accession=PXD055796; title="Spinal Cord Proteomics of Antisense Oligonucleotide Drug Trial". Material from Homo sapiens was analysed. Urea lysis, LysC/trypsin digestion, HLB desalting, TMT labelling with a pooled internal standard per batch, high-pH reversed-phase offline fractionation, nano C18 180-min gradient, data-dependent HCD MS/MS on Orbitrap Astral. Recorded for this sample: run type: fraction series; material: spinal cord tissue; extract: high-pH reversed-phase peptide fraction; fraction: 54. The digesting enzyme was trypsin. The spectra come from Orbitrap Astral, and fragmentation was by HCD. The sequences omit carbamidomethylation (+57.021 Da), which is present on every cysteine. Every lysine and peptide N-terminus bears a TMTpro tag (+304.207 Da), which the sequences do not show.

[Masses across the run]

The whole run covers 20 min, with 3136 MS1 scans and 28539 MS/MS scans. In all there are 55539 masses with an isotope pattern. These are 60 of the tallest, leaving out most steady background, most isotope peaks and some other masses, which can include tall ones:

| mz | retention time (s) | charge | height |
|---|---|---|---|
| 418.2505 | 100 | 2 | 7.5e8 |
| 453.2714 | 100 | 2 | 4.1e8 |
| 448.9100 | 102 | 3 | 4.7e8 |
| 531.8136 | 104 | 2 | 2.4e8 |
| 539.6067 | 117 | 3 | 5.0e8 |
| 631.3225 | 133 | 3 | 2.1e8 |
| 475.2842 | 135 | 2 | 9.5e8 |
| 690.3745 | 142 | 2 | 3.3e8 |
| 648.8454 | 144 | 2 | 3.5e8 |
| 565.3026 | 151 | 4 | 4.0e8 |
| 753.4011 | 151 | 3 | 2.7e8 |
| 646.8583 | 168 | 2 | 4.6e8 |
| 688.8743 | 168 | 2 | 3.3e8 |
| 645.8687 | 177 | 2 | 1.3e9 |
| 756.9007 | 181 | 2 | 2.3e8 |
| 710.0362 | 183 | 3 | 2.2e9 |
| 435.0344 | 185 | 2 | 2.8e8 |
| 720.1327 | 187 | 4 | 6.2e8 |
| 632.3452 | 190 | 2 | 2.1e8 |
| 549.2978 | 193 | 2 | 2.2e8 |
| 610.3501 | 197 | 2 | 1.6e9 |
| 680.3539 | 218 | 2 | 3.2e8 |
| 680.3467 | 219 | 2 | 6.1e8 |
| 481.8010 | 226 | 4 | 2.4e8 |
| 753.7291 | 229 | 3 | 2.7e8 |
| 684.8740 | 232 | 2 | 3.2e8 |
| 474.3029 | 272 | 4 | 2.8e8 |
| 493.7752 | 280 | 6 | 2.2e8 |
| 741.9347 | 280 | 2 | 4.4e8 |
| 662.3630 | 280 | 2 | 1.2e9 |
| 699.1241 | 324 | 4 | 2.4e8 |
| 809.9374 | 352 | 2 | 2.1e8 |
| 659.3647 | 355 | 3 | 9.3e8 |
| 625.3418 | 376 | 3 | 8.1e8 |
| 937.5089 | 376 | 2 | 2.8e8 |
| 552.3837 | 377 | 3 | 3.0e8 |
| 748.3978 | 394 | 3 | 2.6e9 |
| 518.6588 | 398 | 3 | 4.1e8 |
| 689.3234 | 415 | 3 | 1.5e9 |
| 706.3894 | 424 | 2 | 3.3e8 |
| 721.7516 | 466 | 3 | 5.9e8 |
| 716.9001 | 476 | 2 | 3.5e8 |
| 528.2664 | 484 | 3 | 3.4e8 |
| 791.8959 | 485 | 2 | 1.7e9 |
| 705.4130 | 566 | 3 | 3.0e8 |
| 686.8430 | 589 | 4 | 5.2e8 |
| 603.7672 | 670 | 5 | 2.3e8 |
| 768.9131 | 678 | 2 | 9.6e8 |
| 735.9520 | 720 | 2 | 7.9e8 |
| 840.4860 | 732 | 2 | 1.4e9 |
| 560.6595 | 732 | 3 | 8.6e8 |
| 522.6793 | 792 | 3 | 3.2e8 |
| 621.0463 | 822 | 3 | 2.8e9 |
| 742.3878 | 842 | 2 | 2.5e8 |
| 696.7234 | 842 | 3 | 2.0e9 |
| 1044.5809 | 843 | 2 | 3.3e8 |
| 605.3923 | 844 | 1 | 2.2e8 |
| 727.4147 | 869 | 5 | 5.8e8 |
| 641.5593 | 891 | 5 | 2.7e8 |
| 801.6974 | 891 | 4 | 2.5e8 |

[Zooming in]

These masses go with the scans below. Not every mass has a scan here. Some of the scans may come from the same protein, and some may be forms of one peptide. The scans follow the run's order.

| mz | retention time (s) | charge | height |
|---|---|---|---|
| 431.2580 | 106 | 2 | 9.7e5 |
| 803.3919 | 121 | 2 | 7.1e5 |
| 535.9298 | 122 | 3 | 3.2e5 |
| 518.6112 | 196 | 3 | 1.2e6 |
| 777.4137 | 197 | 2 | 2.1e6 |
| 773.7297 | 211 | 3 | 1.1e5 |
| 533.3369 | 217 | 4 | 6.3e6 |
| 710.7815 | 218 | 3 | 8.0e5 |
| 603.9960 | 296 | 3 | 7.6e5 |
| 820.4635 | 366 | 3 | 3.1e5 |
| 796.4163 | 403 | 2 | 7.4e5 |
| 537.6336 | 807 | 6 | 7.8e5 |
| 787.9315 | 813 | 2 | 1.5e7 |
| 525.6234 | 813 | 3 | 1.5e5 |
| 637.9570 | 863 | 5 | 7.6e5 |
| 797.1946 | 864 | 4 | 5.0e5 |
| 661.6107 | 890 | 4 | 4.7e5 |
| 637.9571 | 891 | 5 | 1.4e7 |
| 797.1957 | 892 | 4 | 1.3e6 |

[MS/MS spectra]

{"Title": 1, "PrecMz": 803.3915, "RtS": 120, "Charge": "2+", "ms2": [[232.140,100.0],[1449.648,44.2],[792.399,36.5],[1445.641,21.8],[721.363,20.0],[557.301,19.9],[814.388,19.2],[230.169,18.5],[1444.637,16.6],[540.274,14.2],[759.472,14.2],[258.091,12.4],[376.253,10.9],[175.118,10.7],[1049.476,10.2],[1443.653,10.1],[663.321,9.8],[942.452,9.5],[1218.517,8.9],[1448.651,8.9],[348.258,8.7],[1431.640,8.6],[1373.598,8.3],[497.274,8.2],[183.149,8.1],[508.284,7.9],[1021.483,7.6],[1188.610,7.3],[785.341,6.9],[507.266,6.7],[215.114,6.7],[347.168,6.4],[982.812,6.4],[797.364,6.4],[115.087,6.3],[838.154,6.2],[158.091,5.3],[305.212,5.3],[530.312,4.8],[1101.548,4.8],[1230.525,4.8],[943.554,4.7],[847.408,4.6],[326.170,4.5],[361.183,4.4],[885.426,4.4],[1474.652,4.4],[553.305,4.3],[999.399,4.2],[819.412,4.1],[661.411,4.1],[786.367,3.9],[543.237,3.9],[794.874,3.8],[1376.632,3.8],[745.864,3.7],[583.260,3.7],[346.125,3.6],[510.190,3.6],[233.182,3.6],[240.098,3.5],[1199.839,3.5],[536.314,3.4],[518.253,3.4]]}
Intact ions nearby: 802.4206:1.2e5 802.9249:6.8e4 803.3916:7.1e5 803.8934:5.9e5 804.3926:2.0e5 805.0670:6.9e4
Annotation: 158.091 (y1-NH3); 175.118 (y1); 215.114 (y2-NH3); 232.140 (y2); 258.091 (internal PC); 305.212 (cleaved tag); 326.170 (internal PID); 347.168 (y3); 348.258 (a1); 376.253 (b1); 508.284 (a2); 540.274 (y5-NH3); 557.301 (y5); 721.363 (b4); 792.399 (b5); 794.874 (precursor-NH3²⁺); 797.364 (y7-NH3); 814.388 (y7); 885.426 (y8); 942.452 (y9); 1021.483 (a7); 1049.476 (b7); 1230.525 (y11); 1431.640 (b11)
ID: ACQGAPCPIDGR
Confidence: very high, 99%
Runners-up: none
Protein: Thrombospondin-2 (THBS2, P35442)

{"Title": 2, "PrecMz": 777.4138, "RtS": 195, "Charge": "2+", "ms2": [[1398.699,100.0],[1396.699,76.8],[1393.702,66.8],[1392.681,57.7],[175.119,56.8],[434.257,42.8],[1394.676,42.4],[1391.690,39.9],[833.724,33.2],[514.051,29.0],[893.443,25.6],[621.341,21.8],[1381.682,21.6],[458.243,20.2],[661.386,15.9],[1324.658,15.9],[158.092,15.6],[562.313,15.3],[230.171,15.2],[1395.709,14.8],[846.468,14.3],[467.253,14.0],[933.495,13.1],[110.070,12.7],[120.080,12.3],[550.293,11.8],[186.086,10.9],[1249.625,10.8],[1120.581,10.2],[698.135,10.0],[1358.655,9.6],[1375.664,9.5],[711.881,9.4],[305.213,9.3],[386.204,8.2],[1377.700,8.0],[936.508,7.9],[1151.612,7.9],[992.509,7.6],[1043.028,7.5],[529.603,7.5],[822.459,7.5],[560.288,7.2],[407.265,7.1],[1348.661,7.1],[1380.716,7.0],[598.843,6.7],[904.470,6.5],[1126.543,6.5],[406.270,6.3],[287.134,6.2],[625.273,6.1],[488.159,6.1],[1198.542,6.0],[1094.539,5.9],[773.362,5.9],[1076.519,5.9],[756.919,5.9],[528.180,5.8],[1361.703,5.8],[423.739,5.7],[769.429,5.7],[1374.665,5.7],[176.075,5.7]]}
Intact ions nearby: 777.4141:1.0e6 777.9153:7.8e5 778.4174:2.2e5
Annotation: 120.080 (F immonium); 158.092 (y1-NH3); 175.119 (y1); 287.134 (y2-NH3); 305.213 (cleaved tag); 386.204 (y3-NH3); 406.270 (a1); 434.257 (b1); 550.293 (y4); 562.313 (b2); 621.341 (y5); 661.386 (b3); 846.468 (b5); 893.443 (y8); 933.495 (b6); 992.509 (y9); 1120.581 (y10); 1151.612 (b8); 1361.703 (b10-H2O)
ID: EQVANSAFVER
Confidence: very high, 99%
Runners-up: none
Protein: Heat shock protein HSP 90-beta (HSP90AB1, P08238) (or a close relative)

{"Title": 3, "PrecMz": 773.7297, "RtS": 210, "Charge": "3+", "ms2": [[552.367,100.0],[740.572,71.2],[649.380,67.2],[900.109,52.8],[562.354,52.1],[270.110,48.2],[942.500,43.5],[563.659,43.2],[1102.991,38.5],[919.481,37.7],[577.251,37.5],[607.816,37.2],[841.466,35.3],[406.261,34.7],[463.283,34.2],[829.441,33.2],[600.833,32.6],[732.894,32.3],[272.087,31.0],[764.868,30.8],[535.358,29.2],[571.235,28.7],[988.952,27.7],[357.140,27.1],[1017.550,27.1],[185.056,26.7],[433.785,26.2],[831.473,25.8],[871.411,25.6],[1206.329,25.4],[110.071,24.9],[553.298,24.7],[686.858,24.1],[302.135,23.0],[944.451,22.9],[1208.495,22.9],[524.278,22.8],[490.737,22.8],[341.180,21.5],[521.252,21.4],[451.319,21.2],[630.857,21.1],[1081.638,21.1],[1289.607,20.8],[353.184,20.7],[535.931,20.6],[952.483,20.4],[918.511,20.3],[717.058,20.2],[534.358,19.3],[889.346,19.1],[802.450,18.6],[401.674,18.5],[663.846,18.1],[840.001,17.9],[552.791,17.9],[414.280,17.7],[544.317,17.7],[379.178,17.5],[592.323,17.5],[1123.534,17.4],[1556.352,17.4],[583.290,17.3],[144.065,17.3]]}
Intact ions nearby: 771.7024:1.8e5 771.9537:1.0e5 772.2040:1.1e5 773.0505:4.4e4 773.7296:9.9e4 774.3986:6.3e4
Annotation: 270.110 (internal PGD); 302.135 (internal DVS); 341.180 (internal GVSP); 357.140 (internal SPGD); 406.261 (b1); 451.319 (y1); 463.283 (b2); 534.358 (a3); 552.367 (y2); 562.354 (b3); 571.235 (internal PGDVSD); 649.380 (b4); 841.466 (y5); 942.500 (y6); 1017.550 (b8)
ID: TGVSPGDVSDSATSDSTK
Confidence: very high, 99%
Runners-up: none
Protein: Rho GTPase-activating protein 21 (ARHGAP21, Q5T5U3)

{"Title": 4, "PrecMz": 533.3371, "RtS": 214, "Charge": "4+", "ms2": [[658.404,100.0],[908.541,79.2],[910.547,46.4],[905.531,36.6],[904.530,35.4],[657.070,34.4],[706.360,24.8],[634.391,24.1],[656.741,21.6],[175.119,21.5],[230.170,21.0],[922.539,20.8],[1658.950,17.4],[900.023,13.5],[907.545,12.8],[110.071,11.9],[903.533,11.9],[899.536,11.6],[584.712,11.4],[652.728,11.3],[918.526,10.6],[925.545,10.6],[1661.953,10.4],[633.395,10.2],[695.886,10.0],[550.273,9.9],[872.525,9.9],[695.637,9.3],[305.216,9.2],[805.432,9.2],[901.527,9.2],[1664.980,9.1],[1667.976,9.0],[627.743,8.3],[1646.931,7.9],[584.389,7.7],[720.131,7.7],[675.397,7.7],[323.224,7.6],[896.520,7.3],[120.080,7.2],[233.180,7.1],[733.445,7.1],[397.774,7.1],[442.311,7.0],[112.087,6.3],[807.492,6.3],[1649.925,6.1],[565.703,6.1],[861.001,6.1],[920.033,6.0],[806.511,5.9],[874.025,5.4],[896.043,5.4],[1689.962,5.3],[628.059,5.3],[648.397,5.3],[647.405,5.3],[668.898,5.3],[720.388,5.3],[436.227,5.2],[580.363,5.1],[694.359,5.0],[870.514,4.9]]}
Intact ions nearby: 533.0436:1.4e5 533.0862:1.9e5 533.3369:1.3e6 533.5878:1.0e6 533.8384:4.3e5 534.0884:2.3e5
Annotation: 112.087 (R-NH3 immonium); 120.080 (F immonium); 175.119 (y1); 305.216 (cleaved tag); 397.774 (b2²⁺); 436.227 (y4); 550.273 (y5); 565.703 (b8³⁺); 584.712 (b9³⁺); 668.898 (y10²⁺); 706.360 (y7); 805.432 (y8)
ID: GKVKVGVNGFGR
Confidence: high, 90%
Runners-up: none
Protein: Glyceraldehyde-3-phosphate dehydrogenase (GAPDH, P04406)

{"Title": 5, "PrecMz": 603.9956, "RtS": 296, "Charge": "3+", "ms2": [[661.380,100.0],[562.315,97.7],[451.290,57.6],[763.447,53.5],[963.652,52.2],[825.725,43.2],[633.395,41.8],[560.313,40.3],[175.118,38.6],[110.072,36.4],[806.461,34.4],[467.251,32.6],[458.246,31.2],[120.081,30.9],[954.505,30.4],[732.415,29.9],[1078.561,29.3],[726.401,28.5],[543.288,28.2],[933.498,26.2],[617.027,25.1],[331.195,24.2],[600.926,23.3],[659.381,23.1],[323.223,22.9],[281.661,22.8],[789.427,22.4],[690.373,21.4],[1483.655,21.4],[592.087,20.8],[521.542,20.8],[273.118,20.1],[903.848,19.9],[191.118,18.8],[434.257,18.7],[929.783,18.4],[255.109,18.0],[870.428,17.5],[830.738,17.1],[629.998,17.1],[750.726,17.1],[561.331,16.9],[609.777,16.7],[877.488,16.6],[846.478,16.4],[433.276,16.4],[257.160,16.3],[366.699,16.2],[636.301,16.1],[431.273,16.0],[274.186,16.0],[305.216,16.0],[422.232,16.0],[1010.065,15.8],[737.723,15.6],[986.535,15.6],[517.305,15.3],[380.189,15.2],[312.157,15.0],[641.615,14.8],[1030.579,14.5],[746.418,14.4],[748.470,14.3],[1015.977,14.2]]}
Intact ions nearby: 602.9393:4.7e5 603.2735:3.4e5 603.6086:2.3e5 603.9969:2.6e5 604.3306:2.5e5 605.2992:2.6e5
Against scan 2, this peptide measures about 256.15 Da heavier. Shared peaks include that scan's b1, b2, b3, b5, b6 and y1. Moved by the same mass: that scan's y4 to 806.461 (y6 here), y5 to 877.488 (y7 here).
Annotation: 120.081 (F immonium); 175.118 (y1); 255.109 (internal ANS-H2O); 257.160 (y2-NH3); 273.118 (internal ANS); 274.186 (y2); 305.216 (cleaved tag); 431.273 (y3); 434.257 (b1); 543.288 (y4-NH3); 560.313 (y4); 562.315 (b2); 633.395 (a3); 659.381 (y5); 661.380 (b3); 732.415 (b4); 789.427 (y6-NH3); 806.461 (y6); 846.478 (b5); 877.488 (y7); 933.498 (b6); 986.535 (b7-H2O); 1078.561 (y9)
ID: EQVANSAFVER(+0.98)VR
Confidence: high, 90%
Runners-up: none
Protein: Heat shock protein HSP 90-beta (HSP90AB1, P08238) (or a close relative)

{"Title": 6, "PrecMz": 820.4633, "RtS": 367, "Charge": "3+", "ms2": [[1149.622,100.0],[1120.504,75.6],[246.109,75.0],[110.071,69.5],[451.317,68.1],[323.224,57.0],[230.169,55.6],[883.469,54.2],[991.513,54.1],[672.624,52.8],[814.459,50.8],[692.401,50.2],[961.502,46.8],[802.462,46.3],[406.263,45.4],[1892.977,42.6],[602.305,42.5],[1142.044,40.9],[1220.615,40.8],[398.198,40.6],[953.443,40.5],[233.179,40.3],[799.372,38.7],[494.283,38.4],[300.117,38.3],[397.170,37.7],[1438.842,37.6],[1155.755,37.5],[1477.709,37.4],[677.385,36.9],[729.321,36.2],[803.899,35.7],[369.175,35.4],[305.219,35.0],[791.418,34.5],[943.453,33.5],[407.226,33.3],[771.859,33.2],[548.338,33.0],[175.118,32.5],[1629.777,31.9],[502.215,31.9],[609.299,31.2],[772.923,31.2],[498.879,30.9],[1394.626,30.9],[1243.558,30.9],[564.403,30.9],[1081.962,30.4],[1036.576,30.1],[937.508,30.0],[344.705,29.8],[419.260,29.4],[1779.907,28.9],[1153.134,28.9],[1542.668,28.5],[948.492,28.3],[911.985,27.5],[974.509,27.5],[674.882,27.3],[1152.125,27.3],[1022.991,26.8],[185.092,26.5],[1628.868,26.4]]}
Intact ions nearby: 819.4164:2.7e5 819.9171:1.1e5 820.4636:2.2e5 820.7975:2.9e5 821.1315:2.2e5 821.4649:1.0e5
Annotation: 406.263 (b1); 451.317 (y1); 548.338 (b3); 564.403 (y2); 677.385 (b4); 791.418 (b5); 814.459 (precursor-H2O³⁺); 937.508 (y5); 948.492 (b12²⁺); 991.513 (b7); 1036.576 (y6)
ID: TAAENAEKVEDELK
Confidence: very high, 99%
Runners-up: none
Protein: Leucine-rich repeat flightless-interacting protein 2 (LRRFIP2, Q9Y608)

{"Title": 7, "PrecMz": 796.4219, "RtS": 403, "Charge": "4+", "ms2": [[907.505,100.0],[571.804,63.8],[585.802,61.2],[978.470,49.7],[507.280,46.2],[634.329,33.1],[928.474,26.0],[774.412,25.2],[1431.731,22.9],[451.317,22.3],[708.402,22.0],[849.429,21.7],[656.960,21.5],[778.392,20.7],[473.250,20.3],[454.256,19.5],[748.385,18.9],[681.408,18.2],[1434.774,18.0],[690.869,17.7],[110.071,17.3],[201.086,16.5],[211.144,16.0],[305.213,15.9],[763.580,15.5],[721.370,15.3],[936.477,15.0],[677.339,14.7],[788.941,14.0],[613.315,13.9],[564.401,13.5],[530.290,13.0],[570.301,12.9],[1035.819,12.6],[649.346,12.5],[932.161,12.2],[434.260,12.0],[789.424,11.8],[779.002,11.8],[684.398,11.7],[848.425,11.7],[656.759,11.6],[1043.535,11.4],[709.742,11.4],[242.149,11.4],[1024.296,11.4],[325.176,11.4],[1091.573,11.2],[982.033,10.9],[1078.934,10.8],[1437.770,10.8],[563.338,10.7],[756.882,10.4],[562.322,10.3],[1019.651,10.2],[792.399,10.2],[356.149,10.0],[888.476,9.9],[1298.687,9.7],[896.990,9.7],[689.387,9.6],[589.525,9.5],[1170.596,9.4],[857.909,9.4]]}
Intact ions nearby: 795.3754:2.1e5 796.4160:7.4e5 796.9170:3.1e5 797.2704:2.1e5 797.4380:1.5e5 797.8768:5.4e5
Annotation: 110.071 (H immonium); 305.213 (cleaved tag); 434.260 (b1); 451.317 (y1); 562.322 (b2); 564.401 (y2); 649.346 (b3); 778.392 (b4); 849.429 (b5); 888.476 (y12-NH3²⁺); 896.990 (y12²⁺); 978.470 (b6); 982.033 (y14²⁺); 1019.651 (y6); 1091.573 (b7)
ID: EQSEAELQVAQQENHHLNLDLK as its M+1 isotope
Confidence: very high, 99%
Runners-up: none
Protein: Calcium-binding and coiled-coil domain-containing protein 1 (CALCOCO1, Q9P1Z2)

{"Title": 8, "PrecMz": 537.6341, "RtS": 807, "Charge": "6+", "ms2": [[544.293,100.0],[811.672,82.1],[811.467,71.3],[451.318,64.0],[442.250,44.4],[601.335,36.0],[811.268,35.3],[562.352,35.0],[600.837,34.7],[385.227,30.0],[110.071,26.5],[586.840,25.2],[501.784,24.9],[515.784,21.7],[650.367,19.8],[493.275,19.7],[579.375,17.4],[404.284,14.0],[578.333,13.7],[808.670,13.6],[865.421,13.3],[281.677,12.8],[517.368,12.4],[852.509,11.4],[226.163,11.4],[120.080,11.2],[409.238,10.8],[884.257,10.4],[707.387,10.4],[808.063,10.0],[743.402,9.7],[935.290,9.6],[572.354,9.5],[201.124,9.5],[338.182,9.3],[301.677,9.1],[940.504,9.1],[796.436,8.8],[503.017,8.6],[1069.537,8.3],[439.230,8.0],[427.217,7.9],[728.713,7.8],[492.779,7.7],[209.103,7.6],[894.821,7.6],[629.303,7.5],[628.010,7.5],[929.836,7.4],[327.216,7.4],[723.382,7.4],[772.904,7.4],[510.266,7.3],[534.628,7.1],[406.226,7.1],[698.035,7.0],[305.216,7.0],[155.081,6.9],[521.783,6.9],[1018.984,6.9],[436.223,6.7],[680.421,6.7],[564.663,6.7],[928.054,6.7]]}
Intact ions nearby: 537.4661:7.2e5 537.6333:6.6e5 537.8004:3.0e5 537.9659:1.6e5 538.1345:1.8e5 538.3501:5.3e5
Annotation: 110.071 (H immonium); 120.080 (F immonium); 201.124 (internal TV); 209.103 (internal HA); 226.163 (y1²⁺); 281.677 (y2-NH3²⁺); 338.182 (internal TVH); 385.227 (b4²⁺); 404.284 (b1); 439.230 (internal TTVH); 442.250 (b5²⁺); 451.318 (y1); 515.784 (b6²⁺); 517.368 (b2); 534.628 (precursor-NH3⁶⁺); 544.293 (b7²⁺); 562.352 (y2-NH3); 578.333 (y8-H2O²⁺); 579.375 (y2); 600.837 (b8²⁺); 601.335 (b8²⁺ iso1); 650.367 (b9²⁺); 680.421 (y3); 728.713 (b17³⁺); 743.402 (b11²⁺); 852.509 (y5)
ID: VIHDNFGIVEGLM(+15.99)TTVHAITATQK as its M+1 isotope
Confidence: very high, 98%
Runners-up: none
Protein: Glyceraldehyde-3-phosphate dehydrogenase (GAPDH, P04406)

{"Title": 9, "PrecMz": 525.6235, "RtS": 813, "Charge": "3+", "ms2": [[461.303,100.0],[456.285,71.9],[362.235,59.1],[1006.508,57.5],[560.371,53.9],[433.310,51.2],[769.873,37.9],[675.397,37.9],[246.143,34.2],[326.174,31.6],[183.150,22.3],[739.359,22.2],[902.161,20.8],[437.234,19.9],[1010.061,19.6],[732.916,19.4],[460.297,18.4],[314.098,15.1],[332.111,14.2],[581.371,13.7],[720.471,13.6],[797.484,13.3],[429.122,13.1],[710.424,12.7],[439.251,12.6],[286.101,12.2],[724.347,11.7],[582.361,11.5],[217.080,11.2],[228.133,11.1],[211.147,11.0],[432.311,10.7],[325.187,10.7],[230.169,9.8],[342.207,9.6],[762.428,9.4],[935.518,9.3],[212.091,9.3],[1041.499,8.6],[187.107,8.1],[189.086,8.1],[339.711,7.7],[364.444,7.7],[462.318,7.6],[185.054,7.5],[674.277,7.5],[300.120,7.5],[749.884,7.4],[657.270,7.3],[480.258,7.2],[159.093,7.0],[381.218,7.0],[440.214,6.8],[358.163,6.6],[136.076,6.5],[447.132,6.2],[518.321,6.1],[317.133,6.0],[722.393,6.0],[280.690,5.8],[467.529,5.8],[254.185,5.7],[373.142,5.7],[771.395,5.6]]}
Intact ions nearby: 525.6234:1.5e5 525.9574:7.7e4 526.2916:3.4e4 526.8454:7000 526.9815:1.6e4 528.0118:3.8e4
Annotation: 189.086 (internal SE-CO); 217.080 (internal SE); 228.133 (y2-H2O); 246.143 (y2); 325.187 (internal PLN); 358.163 (internal EDL); 362.235 (b1); 433.310 (a2); 439.251 (y4-NH3); 447.132 (internal DSED); 461.303 (b2); 560.371 (b3); 675.397 (b4); 762.428 (b5)
ID: GVVDSEDLPLNI
Confidence: high, 90%
Runners-up: GVVDSEDIPLNL [very low, 10%]
Protein: Heat shock protein HSP 90-beta (HSP90AB1, P08238) (or a close relative)

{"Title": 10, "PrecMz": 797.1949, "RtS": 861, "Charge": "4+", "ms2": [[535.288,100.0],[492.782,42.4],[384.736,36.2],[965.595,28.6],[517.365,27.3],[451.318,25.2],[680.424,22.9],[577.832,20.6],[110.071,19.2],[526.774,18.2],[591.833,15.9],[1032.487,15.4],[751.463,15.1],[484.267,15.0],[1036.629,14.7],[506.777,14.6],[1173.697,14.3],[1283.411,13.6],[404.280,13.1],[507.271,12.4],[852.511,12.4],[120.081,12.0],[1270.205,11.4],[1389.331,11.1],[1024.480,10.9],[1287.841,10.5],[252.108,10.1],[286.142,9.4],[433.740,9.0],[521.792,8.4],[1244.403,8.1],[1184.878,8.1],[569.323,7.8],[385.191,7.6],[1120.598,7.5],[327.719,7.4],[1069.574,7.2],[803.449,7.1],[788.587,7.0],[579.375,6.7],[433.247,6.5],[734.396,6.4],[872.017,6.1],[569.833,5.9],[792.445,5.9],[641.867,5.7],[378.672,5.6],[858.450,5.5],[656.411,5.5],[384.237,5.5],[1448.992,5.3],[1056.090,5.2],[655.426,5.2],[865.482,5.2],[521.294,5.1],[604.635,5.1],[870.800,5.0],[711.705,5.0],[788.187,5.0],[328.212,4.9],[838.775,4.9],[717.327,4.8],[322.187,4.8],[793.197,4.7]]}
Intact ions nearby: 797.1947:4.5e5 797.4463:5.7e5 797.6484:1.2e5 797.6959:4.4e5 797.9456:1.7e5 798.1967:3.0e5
Annotation: 110.071 (H immonium); 120.081 (F immonium); 322.187 (internal HAI); 327.719 (b3²⁺); 404.280 (b1); 433.247 (b5²⁺); 451.318 (y1); 506.777 (b6²⁺); 517.365 (b2); 526.774 (b7-NH3²⁺); 535.288 (b7²⁺); 579.375 (y2); 591.833 (b8²⁺); 680.424 (y3); 734.396 (b11²⁺); 751.463 (y4); 803.449 (y12²⁺); 852.511 (y5); 865.482 (b5); 965.595 (y6); 1036.629 (y7); 1069.574 (b7); 1173.697 (y8)
ID: VIHD(-18.01)NFGIVEGLMTTVHAITATQK
Confidence: high, 85%
Runners-up: none
Protein: Glyceraldehyde-3-phosphate dehydrogenase (GAPDH, P04406)

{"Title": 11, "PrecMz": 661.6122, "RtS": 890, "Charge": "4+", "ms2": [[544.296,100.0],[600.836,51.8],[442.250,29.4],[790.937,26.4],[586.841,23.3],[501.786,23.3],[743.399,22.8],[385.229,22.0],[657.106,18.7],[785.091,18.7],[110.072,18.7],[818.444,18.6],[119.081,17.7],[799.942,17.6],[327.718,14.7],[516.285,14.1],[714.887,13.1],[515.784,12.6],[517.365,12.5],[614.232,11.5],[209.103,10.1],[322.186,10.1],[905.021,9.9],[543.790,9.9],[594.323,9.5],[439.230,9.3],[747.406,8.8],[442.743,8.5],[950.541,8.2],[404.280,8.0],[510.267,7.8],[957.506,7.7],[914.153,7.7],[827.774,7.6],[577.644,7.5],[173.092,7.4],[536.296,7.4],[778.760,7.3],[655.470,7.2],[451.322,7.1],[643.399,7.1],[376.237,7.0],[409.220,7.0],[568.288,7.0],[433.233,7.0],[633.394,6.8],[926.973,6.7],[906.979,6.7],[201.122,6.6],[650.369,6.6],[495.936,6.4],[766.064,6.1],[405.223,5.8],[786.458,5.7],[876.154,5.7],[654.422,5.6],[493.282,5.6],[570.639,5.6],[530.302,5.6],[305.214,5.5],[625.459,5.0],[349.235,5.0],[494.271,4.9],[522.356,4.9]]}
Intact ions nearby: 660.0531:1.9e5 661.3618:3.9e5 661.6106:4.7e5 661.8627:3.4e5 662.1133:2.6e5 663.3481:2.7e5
Compared with scan 10, this peptide measures about 542.33 Da lighter. Recurring here: that scan's b1, b2 and b3²⁺.
Annotation: 110.072 (H immonium); 173.092 (y2-H2O); 201.122 (internal TV); 209.103 (internal HA); 305.214 (cleaved tag); 322.186 (internal HAI); 327.718 (b3²⁺); 385.229 (b4²⁺); 404.280 (b1); 409.220 (internal TVHA); 439.230 (internal TTVH); 442.250 (b5²⁺); 515.784 (b6²⁺); 516.285 (b6²⁺ iso1); 517.365 (b2); 544.296 (b7²⁺); 600.836 (b8²⁺); 650.369 (b9²⁺); 654.422 (b3); 657.106 (precursor-H2O⁴⁺); 714.887 (b10²⁺); 743.399 (b11²⁺); 790.937 (b12-H2O²⁺); 799.942 (b12²⁺); 818.444 (b20³⁺); 906.979 (b14-H2O²⁺); 957.506 (b15-H2O²⁺)
ID: VIHDNFGIVEGLMTTVHAITAT
Confidence: high, 90%
Runners-up: none
Protein: Glyceraldehyde-3-phosphate dehydrogenase (GAPDH, P04406)

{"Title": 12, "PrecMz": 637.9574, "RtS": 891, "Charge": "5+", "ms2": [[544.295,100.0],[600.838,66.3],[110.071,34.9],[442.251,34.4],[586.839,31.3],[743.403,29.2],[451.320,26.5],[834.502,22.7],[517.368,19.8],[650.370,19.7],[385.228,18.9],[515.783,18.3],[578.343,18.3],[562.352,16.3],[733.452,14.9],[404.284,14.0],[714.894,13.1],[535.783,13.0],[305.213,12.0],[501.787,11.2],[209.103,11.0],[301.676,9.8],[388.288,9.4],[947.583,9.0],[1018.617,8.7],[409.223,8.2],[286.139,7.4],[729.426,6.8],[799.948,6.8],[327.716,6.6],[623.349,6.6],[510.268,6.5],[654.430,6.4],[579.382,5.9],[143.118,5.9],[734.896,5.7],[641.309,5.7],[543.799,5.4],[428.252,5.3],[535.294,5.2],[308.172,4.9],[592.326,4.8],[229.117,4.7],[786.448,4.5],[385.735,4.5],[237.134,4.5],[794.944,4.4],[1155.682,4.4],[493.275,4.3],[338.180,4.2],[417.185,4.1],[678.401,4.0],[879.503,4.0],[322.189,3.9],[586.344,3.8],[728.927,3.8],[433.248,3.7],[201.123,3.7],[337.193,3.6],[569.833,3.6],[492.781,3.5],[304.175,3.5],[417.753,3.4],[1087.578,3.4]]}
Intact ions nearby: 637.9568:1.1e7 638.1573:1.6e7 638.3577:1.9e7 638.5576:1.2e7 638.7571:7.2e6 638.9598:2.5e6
Same neutral mass as scan 10, at another charge and at about the same time. A modification may sit on another residue here, which would move the fragments between the two sites. The peaks in common include that scan's b1, b2, b3²⁺, y1 and y2.
Annotation: 110.071 (H immonium); 201.123 (internal TV); 209.103 (internal HA); 229.117 (internal VE); 237.134 (internal VH); 286.139 (internal VEG); 305.213 (cleaved tag); 308.172 (internal VHA); 322.189 (internal HAI); 327.716 (b3²⁺); 338.180 (internal TVH); 385.228 (b4²⁺); 404.284 (b1); 417.753 (y5²⁺); 433.248 (b5-H2O²⁺); 442.251 (b5²⁺); 451.320 (y1); 515.783 (b6²⁺); 517.368 (b2); 535.294 (b7-H2O²⁺); 535.783 (b7-NH3²⁺); 544.295 (b7²⁺); 562.352 (y2-NH3); 569.833 (y8-NH3²⁺); 578.343 (y8²⁺); 579.382 (y2); 592.326 (b8-NH3²⁺); 600.838 (b8²⁺); 650.370 (b9²⁺); 654.430 (b3); 678.401 (y10²⁺); 714.894 (b10²⁺); 728.927 (y11²⁺); 733.452 (y4); 734.896 (b11-NH3²⁺); 743.403 (b11²⁺); 799.948 (b12²⁺); 834.502 (y5); 879.503 (y14²⁺); 947.583 (y6); 1018.617 (y7); 1087.578 (b7); 1155.682 (y8)
ID: VIHDNFGIVEGLMTTVHAITAT(-18.01)QK
Confidence: high, 85%
Runners-up: none
Protein: Glyceraldehyde-3-phosphate dehydrogenase (GAPDH, P04406)

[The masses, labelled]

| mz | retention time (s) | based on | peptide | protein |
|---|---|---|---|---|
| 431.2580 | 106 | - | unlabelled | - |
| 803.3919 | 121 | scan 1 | ACQGAPCPIDGR | THBS2 |
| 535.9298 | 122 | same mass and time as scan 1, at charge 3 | ACQGAPCPIDGR | THBS2 |
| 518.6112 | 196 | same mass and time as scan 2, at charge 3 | EQVANSAFVER | HSP90AB1 (or a close relative) |
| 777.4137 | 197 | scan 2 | EQVANSAFVER | HSP90AB1 (or a close relative) |
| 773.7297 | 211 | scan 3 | TGVSPGDVSDSATSDSTK | ARHGAP21 |
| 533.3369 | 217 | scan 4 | GKVKVGVNGFGR | GAPDH |
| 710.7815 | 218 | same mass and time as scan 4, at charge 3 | GKVKVGVNGFGR | GAPDH |
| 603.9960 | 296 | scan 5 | EQVANSAFVER(+0.98)VR | HSP90AB1 (or a close relative) |
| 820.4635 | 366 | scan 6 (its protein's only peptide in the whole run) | TAAENAEKVEDELK | LRRFIP2 (rests on one peptide) |
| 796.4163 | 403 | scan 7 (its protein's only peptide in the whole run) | EQSEAELQVAQQENHHLNLDLK as its M+1 isotope | CALCOCO1 (rests on one peptide) |
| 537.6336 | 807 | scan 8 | VIHDNFGIVEGLM(+15.99)TTVHAITATQK as its M+1 isotope | GAPDH |
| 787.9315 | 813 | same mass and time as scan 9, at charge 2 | GVVDSEDLPLNI | HSP90AB1 (or a close relative) |
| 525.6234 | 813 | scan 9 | GVVDSEDLPLNI | HSP90AB1 (or a close relative) |
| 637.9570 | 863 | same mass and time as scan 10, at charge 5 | VIHD(-18.01)NFGIVEGLMTTVHAITATQK | GAPDH |
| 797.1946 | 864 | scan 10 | VIHD(-18.01)NFGIVEGLMTTVHAITATQK | GAPDH |
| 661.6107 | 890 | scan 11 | VIHDNFGIVEGLMTTVHAITAT | GAPDH |
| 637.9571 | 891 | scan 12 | VIHDNFGIVEGLMTTVHAITAT(-18.01)QK | GAPDH |
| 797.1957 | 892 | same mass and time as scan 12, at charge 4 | VIHDNFGIVEGLMTTVHAITAT(-18.01)QK | GAPDH |

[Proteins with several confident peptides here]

- Scans 2, 5 and 9: 3 peptides of Heat shock protein HSP 90-beta (HSP90AB1, P08238). These scans cover residues 379-390 and 492-504 of its 724 residues. Each could also come from a close relative.
- Scans 4, 8, 10, 11 and 12: 3 peptides of Glyceraldehyde-3-phosphate dehydrogenase (GAPDH, P04406). These scans cover residues 2-13 and 163-186 of its 335 residues.